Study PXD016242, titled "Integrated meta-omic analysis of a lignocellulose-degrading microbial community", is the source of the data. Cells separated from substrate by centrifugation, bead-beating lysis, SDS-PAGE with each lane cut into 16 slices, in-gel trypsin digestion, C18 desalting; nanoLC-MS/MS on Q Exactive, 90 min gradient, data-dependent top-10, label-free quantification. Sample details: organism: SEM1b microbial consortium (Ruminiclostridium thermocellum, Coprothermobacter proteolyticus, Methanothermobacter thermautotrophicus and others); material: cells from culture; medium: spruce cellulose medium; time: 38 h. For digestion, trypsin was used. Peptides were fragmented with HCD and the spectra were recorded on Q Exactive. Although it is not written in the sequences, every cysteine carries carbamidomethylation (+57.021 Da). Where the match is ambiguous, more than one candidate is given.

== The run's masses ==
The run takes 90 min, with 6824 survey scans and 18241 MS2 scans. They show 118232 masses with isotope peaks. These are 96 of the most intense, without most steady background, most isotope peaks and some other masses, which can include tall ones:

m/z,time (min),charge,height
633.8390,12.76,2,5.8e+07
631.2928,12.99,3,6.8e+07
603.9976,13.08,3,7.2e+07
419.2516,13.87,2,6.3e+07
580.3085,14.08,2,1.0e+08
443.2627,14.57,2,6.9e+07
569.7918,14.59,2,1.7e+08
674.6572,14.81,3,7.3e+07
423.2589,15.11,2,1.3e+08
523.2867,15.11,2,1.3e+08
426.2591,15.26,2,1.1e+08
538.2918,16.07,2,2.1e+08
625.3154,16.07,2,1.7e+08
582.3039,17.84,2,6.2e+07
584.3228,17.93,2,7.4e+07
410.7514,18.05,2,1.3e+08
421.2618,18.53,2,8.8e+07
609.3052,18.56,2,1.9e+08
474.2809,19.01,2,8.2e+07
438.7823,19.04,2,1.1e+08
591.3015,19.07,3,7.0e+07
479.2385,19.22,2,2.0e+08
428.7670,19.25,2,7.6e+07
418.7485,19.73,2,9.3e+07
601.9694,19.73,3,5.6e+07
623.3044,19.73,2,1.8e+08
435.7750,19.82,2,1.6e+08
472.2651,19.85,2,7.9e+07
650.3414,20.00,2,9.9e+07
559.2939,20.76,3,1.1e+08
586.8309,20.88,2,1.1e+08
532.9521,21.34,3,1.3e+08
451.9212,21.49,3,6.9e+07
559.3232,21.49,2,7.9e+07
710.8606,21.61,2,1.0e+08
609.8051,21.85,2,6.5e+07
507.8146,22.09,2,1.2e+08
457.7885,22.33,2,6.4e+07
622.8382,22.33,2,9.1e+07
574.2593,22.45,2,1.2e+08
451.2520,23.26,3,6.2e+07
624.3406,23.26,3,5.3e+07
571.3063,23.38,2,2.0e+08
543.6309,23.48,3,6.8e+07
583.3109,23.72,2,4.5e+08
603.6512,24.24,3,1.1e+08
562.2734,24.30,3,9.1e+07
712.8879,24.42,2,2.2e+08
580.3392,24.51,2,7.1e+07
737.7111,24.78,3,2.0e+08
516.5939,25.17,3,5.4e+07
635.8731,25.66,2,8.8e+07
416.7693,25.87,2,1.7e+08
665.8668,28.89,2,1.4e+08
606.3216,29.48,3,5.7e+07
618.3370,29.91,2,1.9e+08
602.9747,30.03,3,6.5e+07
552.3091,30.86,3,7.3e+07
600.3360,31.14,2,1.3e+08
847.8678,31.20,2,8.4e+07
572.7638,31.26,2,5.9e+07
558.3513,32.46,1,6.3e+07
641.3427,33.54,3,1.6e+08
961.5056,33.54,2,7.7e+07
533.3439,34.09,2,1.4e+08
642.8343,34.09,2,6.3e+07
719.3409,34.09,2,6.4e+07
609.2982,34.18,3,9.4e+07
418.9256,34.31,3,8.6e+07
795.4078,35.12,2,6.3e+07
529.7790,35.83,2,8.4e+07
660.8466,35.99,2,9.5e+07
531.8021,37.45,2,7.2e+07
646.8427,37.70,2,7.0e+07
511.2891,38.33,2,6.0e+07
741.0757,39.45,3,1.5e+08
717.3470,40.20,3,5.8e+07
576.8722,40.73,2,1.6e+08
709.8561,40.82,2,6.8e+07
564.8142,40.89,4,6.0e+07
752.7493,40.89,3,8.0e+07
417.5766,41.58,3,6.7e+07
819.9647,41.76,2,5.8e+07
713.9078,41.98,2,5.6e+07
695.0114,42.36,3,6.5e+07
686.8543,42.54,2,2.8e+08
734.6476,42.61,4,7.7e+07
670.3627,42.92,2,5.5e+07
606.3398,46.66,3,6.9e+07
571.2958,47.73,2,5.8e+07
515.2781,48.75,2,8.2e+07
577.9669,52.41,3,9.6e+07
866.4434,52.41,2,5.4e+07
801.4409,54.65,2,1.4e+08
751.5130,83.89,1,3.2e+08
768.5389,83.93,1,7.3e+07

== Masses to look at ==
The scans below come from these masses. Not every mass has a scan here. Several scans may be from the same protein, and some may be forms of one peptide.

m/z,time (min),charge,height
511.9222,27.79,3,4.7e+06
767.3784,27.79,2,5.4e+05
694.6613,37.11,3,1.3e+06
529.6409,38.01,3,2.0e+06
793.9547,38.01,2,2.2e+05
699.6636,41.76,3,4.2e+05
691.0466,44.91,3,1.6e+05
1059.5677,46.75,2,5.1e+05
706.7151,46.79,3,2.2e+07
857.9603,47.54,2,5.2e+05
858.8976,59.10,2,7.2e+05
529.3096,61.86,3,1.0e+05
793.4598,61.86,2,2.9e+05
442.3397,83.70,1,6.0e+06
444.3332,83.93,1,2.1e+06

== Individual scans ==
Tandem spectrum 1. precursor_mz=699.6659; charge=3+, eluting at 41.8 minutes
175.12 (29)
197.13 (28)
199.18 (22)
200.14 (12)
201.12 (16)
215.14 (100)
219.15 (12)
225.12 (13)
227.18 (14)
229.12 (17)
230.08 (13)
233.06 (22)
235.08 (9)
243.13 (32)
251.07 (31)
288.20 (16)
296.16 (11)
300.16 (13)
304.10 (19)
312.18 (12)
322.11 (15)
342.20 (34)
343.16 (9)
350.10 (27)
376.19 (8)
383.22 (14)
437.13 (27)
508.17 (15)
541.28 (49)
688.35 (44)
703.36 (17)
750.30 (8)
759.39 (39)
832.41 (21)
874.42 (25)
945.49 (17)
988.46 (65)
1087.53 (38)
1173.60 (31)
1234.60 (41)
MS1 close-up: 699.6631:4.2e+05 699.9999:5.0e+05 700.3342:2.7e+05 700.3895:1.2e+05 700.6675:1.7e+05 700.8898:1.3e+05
Assignments: 175.12 -> y1 +R, 312.18 -> y2 +H, 383.22 -> y3 +A, 541.28 -> y5 +GT, 688.35 -> y6 +F, 759.39 -> y7 +A, 874.42 -> y8 +D, 988.46 -> y9 +N, 1087.53 -> y10 +V, 1234.60 -> y11 +F, 243.13 -> b2 +EL, 750.30 -> b7, 225.12 -> b2-H2O, 296.16 -> b3-H2O, 215.14 -> a2, 201.12 -> int. DI-CO, 229.12 -> int. DI, 230.08 -> int. ND, 233.06 -> int. SM[Dioxidation]-H2O, 235.08 -> int. M[Dioxidation]A, 251.07 -> int. SM[Dioxidation], 300.16 -> int. ADI, 304.10 -> int. ASM[Dioxidation]-H2O, 322.11 -> int. ASM[Dioxidation], 350.10 -> int. M[Dioxidation]AD, 376.19 -> int. DIF, 437.13 -> int. SM[Dioxidation]AD
Candidate: ELASM[Dioxidation]ADIFVNDAFGTAHR, strong, 85%; alternatively other, very weak, 15%
Source protein: Phosphoglycerate kinase (pgk, L7VTZ3, Thermoclostridium stercorarium)

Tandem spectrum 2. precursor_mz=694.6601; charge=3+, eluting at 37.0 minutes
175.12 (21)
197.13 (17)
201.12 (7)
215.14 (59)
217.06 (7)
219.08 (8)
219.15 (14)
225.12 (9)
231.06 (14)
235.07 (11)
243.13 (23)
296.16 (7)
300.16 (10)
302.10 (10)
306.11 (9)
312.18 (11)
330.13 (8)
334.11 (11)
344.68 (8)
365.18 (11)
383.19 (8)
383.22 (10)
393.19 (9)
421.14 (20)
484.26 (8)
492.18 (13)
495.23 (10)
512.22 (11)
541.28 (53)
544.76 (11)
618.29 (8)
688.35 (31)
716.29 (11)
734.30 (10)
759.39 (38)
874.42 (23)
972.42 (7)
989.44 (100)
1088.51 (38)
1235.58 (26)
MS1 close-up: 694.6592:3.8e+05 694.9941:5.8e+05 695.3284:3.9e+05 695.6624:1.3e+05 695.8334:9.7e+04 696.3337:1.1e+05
Against scan 1, this peptide measures about 15.02 Da lighter. The peaks in common include scan 1's b2, y1, y2, y3, y5, y6, y7 and y8.
Assignments: 175.12 -> y1 +R, 312.18 -> y2 +H, 383.22 -> y3 +A, 484.26 -> y4 +T, 541.28 -> y5 +G, 688.35 -> y6 +F, 344.68 -> y6 2+, 759.39 -> y7 +A, 874.42 -> y8 +D, 989.44 -> y9 +N[Deamidated], 495.23 -> y9 2+, 1088.51 -> y10 +V, 544.76 -> y10 2+, 1235.58 -> y11 +F, 618.29 -> y11 2+, 243.13 -> b2 +EL, 734.30 -> b7, 972.42 -> y9-NH3, 225.12 -> b2-H2O, 296.16 -> b3-H2O, 383.19 -> b4-H2O, 716.29 -> b7-H2O, 215.14 -> a2, 217.06 -> int. SM[Oxidation]-H2O, 219.08 -> int. M[Oxidation]A, 231.06 -> int. N[Deamidated]D, 235.07 -> int. SM[Oxidation], 300.16 -> int. ADI, 302.10 -> int. N[Deamidated]DA, 306.11 -> int. ASM[Oxidation], 330.13 -> int. VN[Deamidated]D, 334.11 -> int. M[Oxidation]AD, 421.14 -> int. SM[Oxidation]AD
Candidate: ELASM[Oxidation]ADIFVN[Deamidated]DAFGTAHR, very strong, 99%
Source protein: Phosphoglycerate kinase (pgk, L7VTZ3, Thermoclostridium stercorarium)

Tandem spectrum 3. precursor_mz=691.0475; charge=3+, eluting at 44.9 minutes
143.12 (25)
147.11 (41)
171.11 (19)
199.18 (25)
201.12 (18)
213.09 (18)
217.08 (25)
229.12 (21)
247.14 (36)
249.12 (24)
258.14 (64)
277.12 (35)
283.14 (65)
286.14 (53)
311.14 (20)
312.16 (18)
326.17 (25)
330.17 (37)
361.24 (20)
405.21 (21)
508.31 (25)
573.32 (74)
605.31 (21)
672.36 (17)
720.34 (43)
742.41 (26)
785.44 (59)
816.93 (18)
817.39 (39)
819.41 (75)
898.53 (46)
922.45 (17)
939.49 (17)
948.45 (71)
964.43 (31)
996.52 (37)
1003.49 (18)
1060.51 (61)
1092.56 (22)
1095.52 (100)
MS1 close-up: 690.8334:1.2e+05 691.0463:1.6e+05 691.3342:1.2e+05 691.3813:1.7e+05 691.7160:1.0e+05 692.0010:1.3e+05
Assignments: 147.11 -> y1 +K, 508.31 -> y4 +TFL, 742.41 -> y6 +AY, 1003.49 -> y9 +GGM[Oxidation], 1060.51 -> y10 +G, 229.12 -> b2 +LD, 672.36 -> b6, 785.44 -> b7 +L, 898.53 -> b8 +I, 939.49 -> y9-CH4SO, 996.52 -> y10-CH4SO, 201.12 -> a2, 312.16 -> int. DTL-H2O, 330.17 -> int. DTL
Candidate: LDKVDTLIIGGGM[Oxidation]AYTFLK, very strong, 99%
Source protein: Phosphoglycerate kinase (pgk, L7VTZ3, Thermoclostridium stercorarium)

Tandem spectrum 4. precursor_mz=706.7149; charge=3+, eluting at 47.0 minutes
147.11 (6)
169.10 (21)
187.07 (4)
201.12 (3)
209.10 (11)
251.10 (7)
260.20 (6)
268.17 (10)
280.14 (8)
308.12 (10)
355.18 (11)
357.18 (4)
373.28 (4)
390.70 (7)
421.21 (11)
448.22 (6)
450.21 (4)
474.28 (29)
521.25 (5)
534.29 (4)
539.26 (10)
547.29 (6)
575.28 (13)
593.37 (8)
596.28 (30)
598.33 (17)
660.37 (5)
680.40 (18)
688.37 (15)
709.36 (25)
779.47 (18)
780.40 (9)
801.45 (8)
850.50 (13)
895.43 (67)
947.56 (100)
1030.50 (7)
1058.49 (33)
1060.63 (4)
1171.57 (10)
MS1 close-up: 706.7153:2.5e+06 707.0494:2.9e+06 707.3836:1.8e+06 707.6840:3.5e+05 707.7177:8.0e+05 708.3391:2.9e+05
Assignments: nothing assigned
Candidate: unidentified

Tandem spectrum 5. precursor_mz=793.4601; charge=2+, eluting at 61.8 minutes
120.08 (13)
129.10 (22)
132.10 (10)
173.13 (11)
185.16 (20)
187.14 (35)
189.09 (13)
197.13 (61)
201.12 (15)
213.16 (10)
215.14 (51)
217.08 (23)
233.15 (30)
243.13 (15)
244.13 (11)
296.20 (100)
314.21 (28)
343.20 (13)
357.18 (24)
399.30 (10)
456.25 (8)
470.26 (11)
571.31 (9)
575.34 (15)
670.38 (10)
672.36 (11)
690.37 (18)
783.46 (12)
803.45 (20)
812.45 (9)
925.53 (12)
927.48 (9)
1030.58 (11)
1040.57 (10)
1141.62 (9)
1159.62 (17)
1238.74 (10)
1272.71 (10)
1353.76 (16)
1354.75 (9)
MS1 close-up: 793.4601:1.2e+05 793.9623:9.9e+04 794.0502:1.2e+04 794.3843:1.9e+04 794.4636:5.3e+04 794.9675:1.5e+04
Assignments: 132.10 -> y1 +L, 233.15 -> y2 +T, 575.34 -> y5 +KVD, 690.37 -> y6 +D, 803.45 -> y7 +L, 1030.58 -> y9 +NL, 1159.62 -> y10 +E, 1272.71 -> y11 +I, 215.14 -> b2 +IT, 314.21 -> b3 +V, 670.38 -> b6 +IEN, 783.46 -> b7 +L, 1238.74 -> b11, 1353.76 -> b12 +D, 672.36 -> y6-H2O, 1141.62 -> y10-H2O, 571.31 -> y10-H2O 2+, 1354.75 -> y12-NH3, 197.13 -> b2-H2O, 296.20 -> b3-H2O, 187.14 -> a2, 173.13 -> int. TV-CO, 185.16 -> int. VI-CO, 189.09 -> int. DT-CO, 201.12 -> int. TV, 213.16 -> int. VI, 217.08 -> int. DT, 243.13 -> int. IE, 244.13 -> int. DK, 343.20 -> int. DKV, 357.18 -> int. IEN, 456.25 -> int. VIEN, 470.26 -> int. IENL
Candidate: ITVIENLLDKVDTL, very strong, 99%
Source protein: Phosphoglycerate kinase (pgk, L7VTZ3, Thermoclostridium stercorarium)

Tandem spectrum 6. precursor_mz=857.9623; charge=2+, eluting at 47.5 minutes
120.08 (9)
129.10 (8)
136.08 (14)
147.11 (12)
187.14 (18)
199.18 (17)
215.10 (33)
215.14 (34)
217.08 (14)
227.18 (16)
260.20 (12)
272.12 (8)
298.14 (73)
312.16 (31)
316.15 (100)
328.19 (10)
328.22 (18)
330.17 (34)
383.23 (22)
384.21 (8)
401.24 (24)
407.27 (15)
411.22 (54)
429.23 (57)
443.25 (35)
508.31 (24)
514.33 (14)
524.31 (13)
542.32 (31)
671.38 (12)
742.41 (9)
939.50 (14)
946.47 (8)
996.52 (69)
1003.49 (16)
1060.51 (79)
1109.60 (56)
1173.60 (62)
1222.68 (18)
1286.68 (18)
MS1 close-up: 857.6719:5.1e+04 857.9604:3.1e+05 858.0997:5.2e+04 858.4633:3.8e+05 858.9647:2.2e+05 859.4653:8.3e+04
Against scan 3, this peptide measures about 356.21 Da lighter. Shared peaks include scan 3's y1, y4, y6, y9 and y10. Moved by the same mass: scan 3's b6 to 316.15 (b3 here), b7 to 429.23 (b4 here), b8 to 542.32 (b5 here).
Assignments: 147.11 -> y1 +K, 260.20 -> y2 +L, 407.27 -> y3 +F, 508.31 -> y4 +T, 671.38 -> y5 +Y, 742.41 -> y6 +A, 946.47 -> y8 +GM[Oxidation], 1003.49 -> y9 +G, 1060.51 -> y10 +G, 1173.60 -> y11 +I, 1286.68 -> y12 +I, 215.10 -> b2 +VD, 316.15 -> b3 +T, 429.23 -> b4 +L, 542.32 -> b5 +I, 129.10 -> y1-H2O, 939.50 -> y9-CH4SO, 996.52 -> y10-CH4SO, 1109.60 -> y11-CH4SO, 1222.68 -> y12-CH4SO, 298.14 -> b3-H2O, 411.22 -> b4-H2O, 524.31 -> b5-H2O, 401.24 -> a4, 514.33 -> a5, 187.14 -> int. TL-CO, 199.18 -> int. LI-CO, 215.14 -> int. TL, 217.08 -> int. DT, 227.18 -> int. LI, 312.16 -> int. DTL-H2O, 328.22 -> int. TLI, 330.17 -> int. DTL, 443.25 -> int. DTLI, 120.08 -> immonium F, 136.08 -> immonium Y
Candidate: VDTLIIGGGM[Oxidation]AYTFLK, very strong, 99%
Source protein: Phosphoglycerate kinase (pgk, L7VTZ3, Thermoclostridium stercorarium)

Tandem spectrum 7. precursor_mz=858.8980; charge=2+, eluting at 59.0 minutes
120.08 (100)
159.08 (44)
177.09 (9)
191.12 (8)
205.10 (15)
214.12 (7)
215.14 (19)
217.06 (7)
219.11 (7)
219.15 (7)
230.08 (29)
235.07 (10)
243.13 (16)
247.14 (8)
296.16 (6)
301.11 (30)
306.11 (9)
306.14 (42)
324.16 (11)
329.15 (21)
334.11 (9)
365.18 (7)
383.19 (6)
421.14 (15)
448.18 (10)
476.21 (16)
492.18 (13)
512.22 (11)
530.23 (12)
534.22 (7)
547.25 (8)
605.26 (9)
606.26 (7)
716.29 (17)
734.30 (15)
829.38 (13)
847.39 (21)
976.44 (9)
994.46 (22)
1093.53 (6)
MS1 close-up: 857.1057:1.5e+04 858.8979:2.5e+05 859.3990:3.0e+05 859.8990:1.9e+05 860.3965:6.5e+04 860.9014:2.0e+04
Assignments: 177.09 -> y2 +GT, 324.16 -> y3 +F, 243.13 -> b2 +EL, 734.30 -> b7, 847.39 -> b8 +I, 994.46 -> b9 +F, 1093.53 -> b10 +V, 159.08 -> y2-H2O, 306.14 -> y3-H2O, 606.26 -> y6-H2O, 296.16 -> b3-H2O, 383.19 -> b4-H2O, 530.23 -> b5-H2O, 716.29 -> b7-H2O, 829.38 -> b8-H2O, 976.44 -> b9-H2O, 215.14 -> a2, 191.12 -> int. AF-CO, 205.10 -> int. FG, 214.12 -> int. VN, 217.06 -> int. SM[Oxidation]-H2O, 219.11 -> int. AF, 219.15 -> int. FV-CO, 230.08 -> int. ND, 235.07 -> int. SM[Oxidation], 247.14 -> int. FV, 301.11 -> int. NDA, 306.11 -> int. ASM[Oxidation], 329.15 -> int. VND, 334.11 -> int. M[Oxidation]AD, 421.14 -> int. SM[Oxidation]AD, 448.18 -> int. NDAF, 476.21 -> int. FVND, 120.08 -> immonium F
Candidate: ELASM[Oxidation]ADIFVNDAFGT, strong, 90%
Source protein: Phosphoglycerate kinase (pgk, L7VTZ3, Thermoclostridium stercorarium)

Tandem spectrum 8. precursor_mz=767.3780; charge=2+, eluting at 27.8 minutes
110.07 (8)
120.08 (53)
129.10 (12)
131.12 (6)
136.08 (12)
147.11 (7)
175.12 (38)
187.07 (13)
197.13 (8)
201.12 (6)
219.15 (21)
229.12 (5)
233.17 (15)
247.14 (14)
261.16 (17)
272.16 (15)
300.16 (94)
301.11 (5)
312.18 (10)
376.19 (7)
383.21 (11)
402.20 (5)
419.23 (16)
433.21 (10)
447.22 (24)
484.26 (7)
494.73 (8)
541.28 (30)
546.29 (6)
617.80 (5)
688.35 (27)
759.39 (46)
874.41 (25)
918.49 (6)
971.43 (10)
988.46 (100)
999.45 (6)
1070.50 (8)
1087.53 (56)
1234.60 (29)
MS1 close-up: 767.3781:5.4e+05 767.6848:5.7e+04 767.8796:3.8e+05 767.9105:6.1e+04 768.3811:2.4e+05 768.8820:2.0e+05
Compared with scan 1, the neutral mass is about 563.23 Da lighter. Recurring here: that scan's y3, y5, y6, y7, y8, y9, y10 and y11. Moved by the same mass: scan 1's b7 to 187.07 (b2 here).
Assignments: 175.12 -> y1 +R, 312.18 -> y2 +H, 383.21 -> y3 +A, 484.26 -> y4 +T, 541.28 -> y5 +G, 688.35 -> y6 +F, 759.39 -> y7 +A, 874.41 -> y8 +D, 988.46 -> y9 +N, 494.73 -> y9 2+, 1087.53 -> y10 +V, 1234.60 -> y11 +F, 617.80 -> y11 2+, 187.07 -> b2 +AD, 300.16 -> b3 +I, 447.22 -> b4 +F, 546.29 -> b5 +V, 971.43 -> y9-NH3, 1070.50 -> y10-NH3, 272.16 -> a3, 419.23 -> a4, 201.12 -> int. DI-CO, 219.15 -> int. FV-CO, 229.12 -> int. DI, 233.17 -> int. IF-CO, 247.14 -> int. FV, 261.16 -> int. IF, 301.11 -> int. NDA, 376.19 -> int. DIF, 110.07 -> immonium H, 120.08 -> immonium F
Candidate: ADIFVNDAFGTAHR, very strong, 99%
Source protein: Phosphoglycerate kinase (pgk, L7VTZ3, Thermoclostridium stercorarium)

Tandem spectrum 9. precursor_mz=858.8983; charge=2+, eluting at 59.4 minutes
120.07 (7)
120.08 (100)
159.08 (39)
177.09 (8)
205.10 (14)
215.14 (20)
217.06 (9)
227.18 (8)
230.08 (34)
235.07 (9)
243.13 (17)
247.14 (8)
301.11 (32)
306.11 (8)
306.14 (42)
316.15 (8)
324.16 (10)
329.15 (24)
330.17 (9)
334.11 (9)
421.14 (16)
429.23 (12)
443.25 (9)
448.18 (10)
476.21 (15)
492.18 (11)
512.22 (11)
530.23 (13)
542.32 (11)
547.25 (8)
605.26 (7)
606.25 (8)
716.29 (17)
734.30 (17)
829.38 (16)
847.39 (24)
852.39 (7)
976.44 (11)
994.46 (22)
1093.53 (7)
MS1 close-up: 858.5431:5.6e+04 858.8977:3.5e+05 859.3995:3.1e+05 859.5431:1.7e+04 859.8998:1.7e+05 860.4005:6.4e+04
The same precursor as scan 7 and at about the same time. Shared peaks include scan 7's b2, b7, b8, b9, b10, y2 and y3.
Assignments: 120.07 -> y1 +T, 177.09 -> y2 +G, 324.16 -> y3 +F, 243.13 -> b2 +EL, 734.30 -> b7, 847.39 -> b8 +I, 994.46 -> b9 +F, 1093.53 -> b10 +V, 159.08 -> y2-H2O, 306.14 -> y3-H2O, 606.25 -> y6-H2O, 852.39 -> y8-H2O, 530.23 -> b5-H2O, 716.29 -> b7-H2O, 829.38 -> b8-H2O, 976.44 -> b9-H2O, 215.14 -> a2, 205.10 -> int. FG, 217.06 -> int. SM[Oxidation]-H2O, 230.08 -> int. ND, 235.07 -> int. SM[Oxidation], 247.14 -> int. FV, 301.11 -> int. NDA, 306.11 -> int. ASM[Oxidation], 329.15 -> int. VND, 334.11 -> int. M[Oxidation]AD, 421.14 -> int. SM[Oxidation]AD, 448.18 -> int. NDAF, 476.21 -> int. FVND, 120.08 -> immonium F
Candidate: ELASM[Oxidation]ADIFVNDAFGT, very strong, 99%
Source protein: Phosphoglycerate kinase (pgk, L7VTZ3, Thermoclostridium stercorarium)

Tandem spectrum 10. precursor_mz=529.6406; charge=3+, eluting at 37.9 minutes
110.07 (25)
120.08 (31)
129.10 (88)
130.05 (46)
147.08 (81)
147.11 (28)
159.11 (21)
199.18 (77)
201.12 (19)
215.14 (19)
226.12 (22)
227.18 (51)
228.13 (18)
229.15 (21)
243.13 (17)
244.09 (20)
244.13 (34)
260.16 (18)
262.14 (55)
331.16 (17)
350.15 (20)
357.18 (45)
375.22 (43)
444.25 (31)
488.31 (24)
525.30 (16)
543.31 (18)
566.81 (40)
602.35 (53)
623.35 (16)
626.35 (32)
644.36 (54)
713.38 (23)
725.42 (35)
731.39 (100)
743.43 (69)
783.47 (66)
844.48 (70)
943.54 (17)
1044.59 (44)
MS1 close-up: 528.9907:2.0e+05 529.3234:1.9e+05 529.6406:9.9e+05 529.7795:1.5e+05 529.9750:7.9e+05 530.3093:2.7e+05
Assignments: 147.11 -> y1 +K, 262.14 -> y2 +D, 375.22 -> y3 +L, 488.31 -> y4 +L, 602.35 -> y5 +N, 731.39 -> y6 +E, 844.48 -> y7 +I, 943.54 -> y8 +V, 1044.59 -> y9 +T, 543.31 -> b5, 644.36 -> b6 +T, 743.43 -> b7 +V, 129.10 -> y1-H2O, 244.13 -> y2-H2O, 713.38 -> y6-H2O, 525.30 -> b5-H2O, 626.35 -> b6-H2O, 725.42 -> b7-H2O, 159.11 -> a2, 199.18 -> int. LL-CO, 201.12 -> int. TV, 215.14 -> int. IT, 227.18 -> int. LL, 228.13 -> int. NL, 243.13 -> int. IE, 244.09 -> int. EN, 331.16 -> int. SDK, 357.18 -> int. IEN, 444.25 -> int. SDKI
Candidate: VSDKITVIENLLDK, very strong, 99%
Source protein: Phosphoglycerate kinase (pgk, L7VTZ3, Thermoclostridium stercorarium)

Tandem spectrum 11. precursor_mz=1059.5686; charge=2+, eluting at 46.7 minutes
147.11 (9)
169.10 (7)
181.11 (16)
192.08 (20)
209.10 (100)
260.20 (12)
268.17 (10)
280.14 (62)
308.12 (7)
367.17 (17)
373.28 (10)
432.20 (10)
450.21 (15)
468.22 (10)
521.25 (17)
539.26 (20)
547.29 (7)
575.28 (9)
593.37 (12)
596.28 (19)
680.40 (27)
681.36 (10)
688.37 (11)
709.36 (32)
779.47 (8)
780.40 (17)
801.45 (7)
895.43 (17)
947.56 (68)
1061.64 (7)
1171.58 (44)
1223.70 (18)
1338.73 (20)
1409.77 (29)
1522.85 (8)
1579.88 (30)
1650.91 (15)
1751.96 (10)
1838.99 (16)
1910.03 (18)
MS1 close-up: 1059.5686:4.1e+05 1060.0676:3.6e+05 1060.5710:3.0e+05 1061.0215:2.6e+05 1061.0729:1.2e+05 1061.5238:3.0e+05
Assignments: nothing assigned
Candidate: no confident match

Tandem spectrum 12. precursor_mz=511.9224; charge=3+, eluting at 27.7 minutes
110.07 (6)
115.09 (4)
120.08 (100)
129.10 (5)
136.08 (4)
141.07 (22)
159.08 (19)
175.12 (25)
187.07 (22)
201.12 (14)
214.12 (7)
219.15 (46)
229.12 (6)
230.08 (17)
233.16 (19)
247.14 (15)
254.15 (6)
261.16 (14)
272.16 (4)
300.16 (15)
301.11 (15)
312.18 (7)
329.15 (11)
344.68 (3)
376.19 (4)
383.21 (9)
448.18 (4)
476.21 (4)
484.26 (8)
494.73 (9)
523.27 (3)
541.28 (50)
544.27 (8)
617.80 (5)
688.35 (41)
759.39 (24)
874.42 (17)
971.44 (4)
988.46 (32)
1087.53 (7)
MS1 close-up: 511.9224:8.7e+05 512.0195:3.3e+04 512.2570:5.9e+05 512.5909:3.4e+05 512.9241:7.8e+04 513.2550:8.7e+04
The same neutral mass as scan 8, at another charge and at about the same time. The peaks in common include that scan's y5, y6, y7, y8, y9, y9 2+, y10 and y11 2+.
Assignments: 175.12 -> y1 +R, 312.18 -> y2 +H, 383.21 -> y3 +A, 484.26 -> y4 +T, 541.28 -> y5 +G, 688.35 -> y6 +F, 344.68 -> y6 2+, 759.39 -> y7 +A, 874.42 -> y8 +D, 988.46 -> y9 +N, 494.73 -> y9 2+, 1087.53 -> y10 +V, 544.27 -> y10 2+, 617.80 -> y11 2+ +F, 187.07 -> b2 +AD, 300.16 -> b3 +I, 523.27 -> y5-H2O, 971.44 -> y9-NH3, 159.08 -> a2, 272.16 -> a3, 201.12 -> int. DI-CO, 214.12 -> int. VN, 219.15 -> int. FV-CO, 229.12 -> int. DI, 230.08 -> int. ND, 233.16 -> int. IF-CO, 247.14 -> int. FV, 261.16 -> int. IF, 301.11 -> int. NDA, 329.15 -> int. VND, 376.19 -> int. DIF, 448.18 -> int. NDAF, 476.21 -> int. FVND, 110.07 -> immonium H, 120.08 -> immonium F
Candidate: ADIFVNDAFGTAHR, very strong, 99%
Source protein: Phosphoglycerate kinase (pgk, L7VTZ3, Thermoclostridium stercorarium)

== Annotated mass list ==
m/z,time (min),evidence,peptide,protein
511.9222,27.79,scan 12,ADIFVNDAFGTAHR,pgk
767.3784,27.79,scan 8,ADIFVNDAFGTAHR,pgk
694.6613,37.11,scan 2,ELASM[Oxidation]ADIFVN[Deamidated]DAFGTAHR,pgk
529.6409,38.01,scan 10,VSDKITVIENLLDK,pgk
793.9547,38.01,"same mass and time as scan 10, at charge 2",VSDKITVIENLLDK,pgk
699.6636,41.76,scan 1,ELASM[Dioxidation]ADIFVNDAFGTAHR,pgk
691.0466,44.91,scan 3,LDKVDTLIIGGGM[Oxidation]AYTFLK,pgk
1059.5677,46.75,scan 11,not assigned,-
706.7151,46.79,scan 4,not assigned,-
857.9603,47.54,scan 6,VDTLIIGGGM[Oxidation]AYTFLK,pgk
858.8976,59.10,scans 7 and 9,ELASM[Oxidation]ADIFVNDAFGT,pgk
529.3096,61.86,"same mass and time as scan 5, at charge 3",ITVIENLLDKVDTL,pgk
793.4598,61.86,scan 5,ITVIENLLDKVDTL,pgk
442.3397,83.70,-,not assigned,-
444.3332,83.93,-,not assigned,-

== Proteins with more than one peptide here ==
- Scans 1, 2, 3, 5, 6, 7, 8, 9, 10 and 12: 7 peptides of Phosphoglycerate kinase (pgk, L7VTZ3, Thermoclostridium stercorarium). These scans cover residues 137-155 and 202-231 of its 400 residues.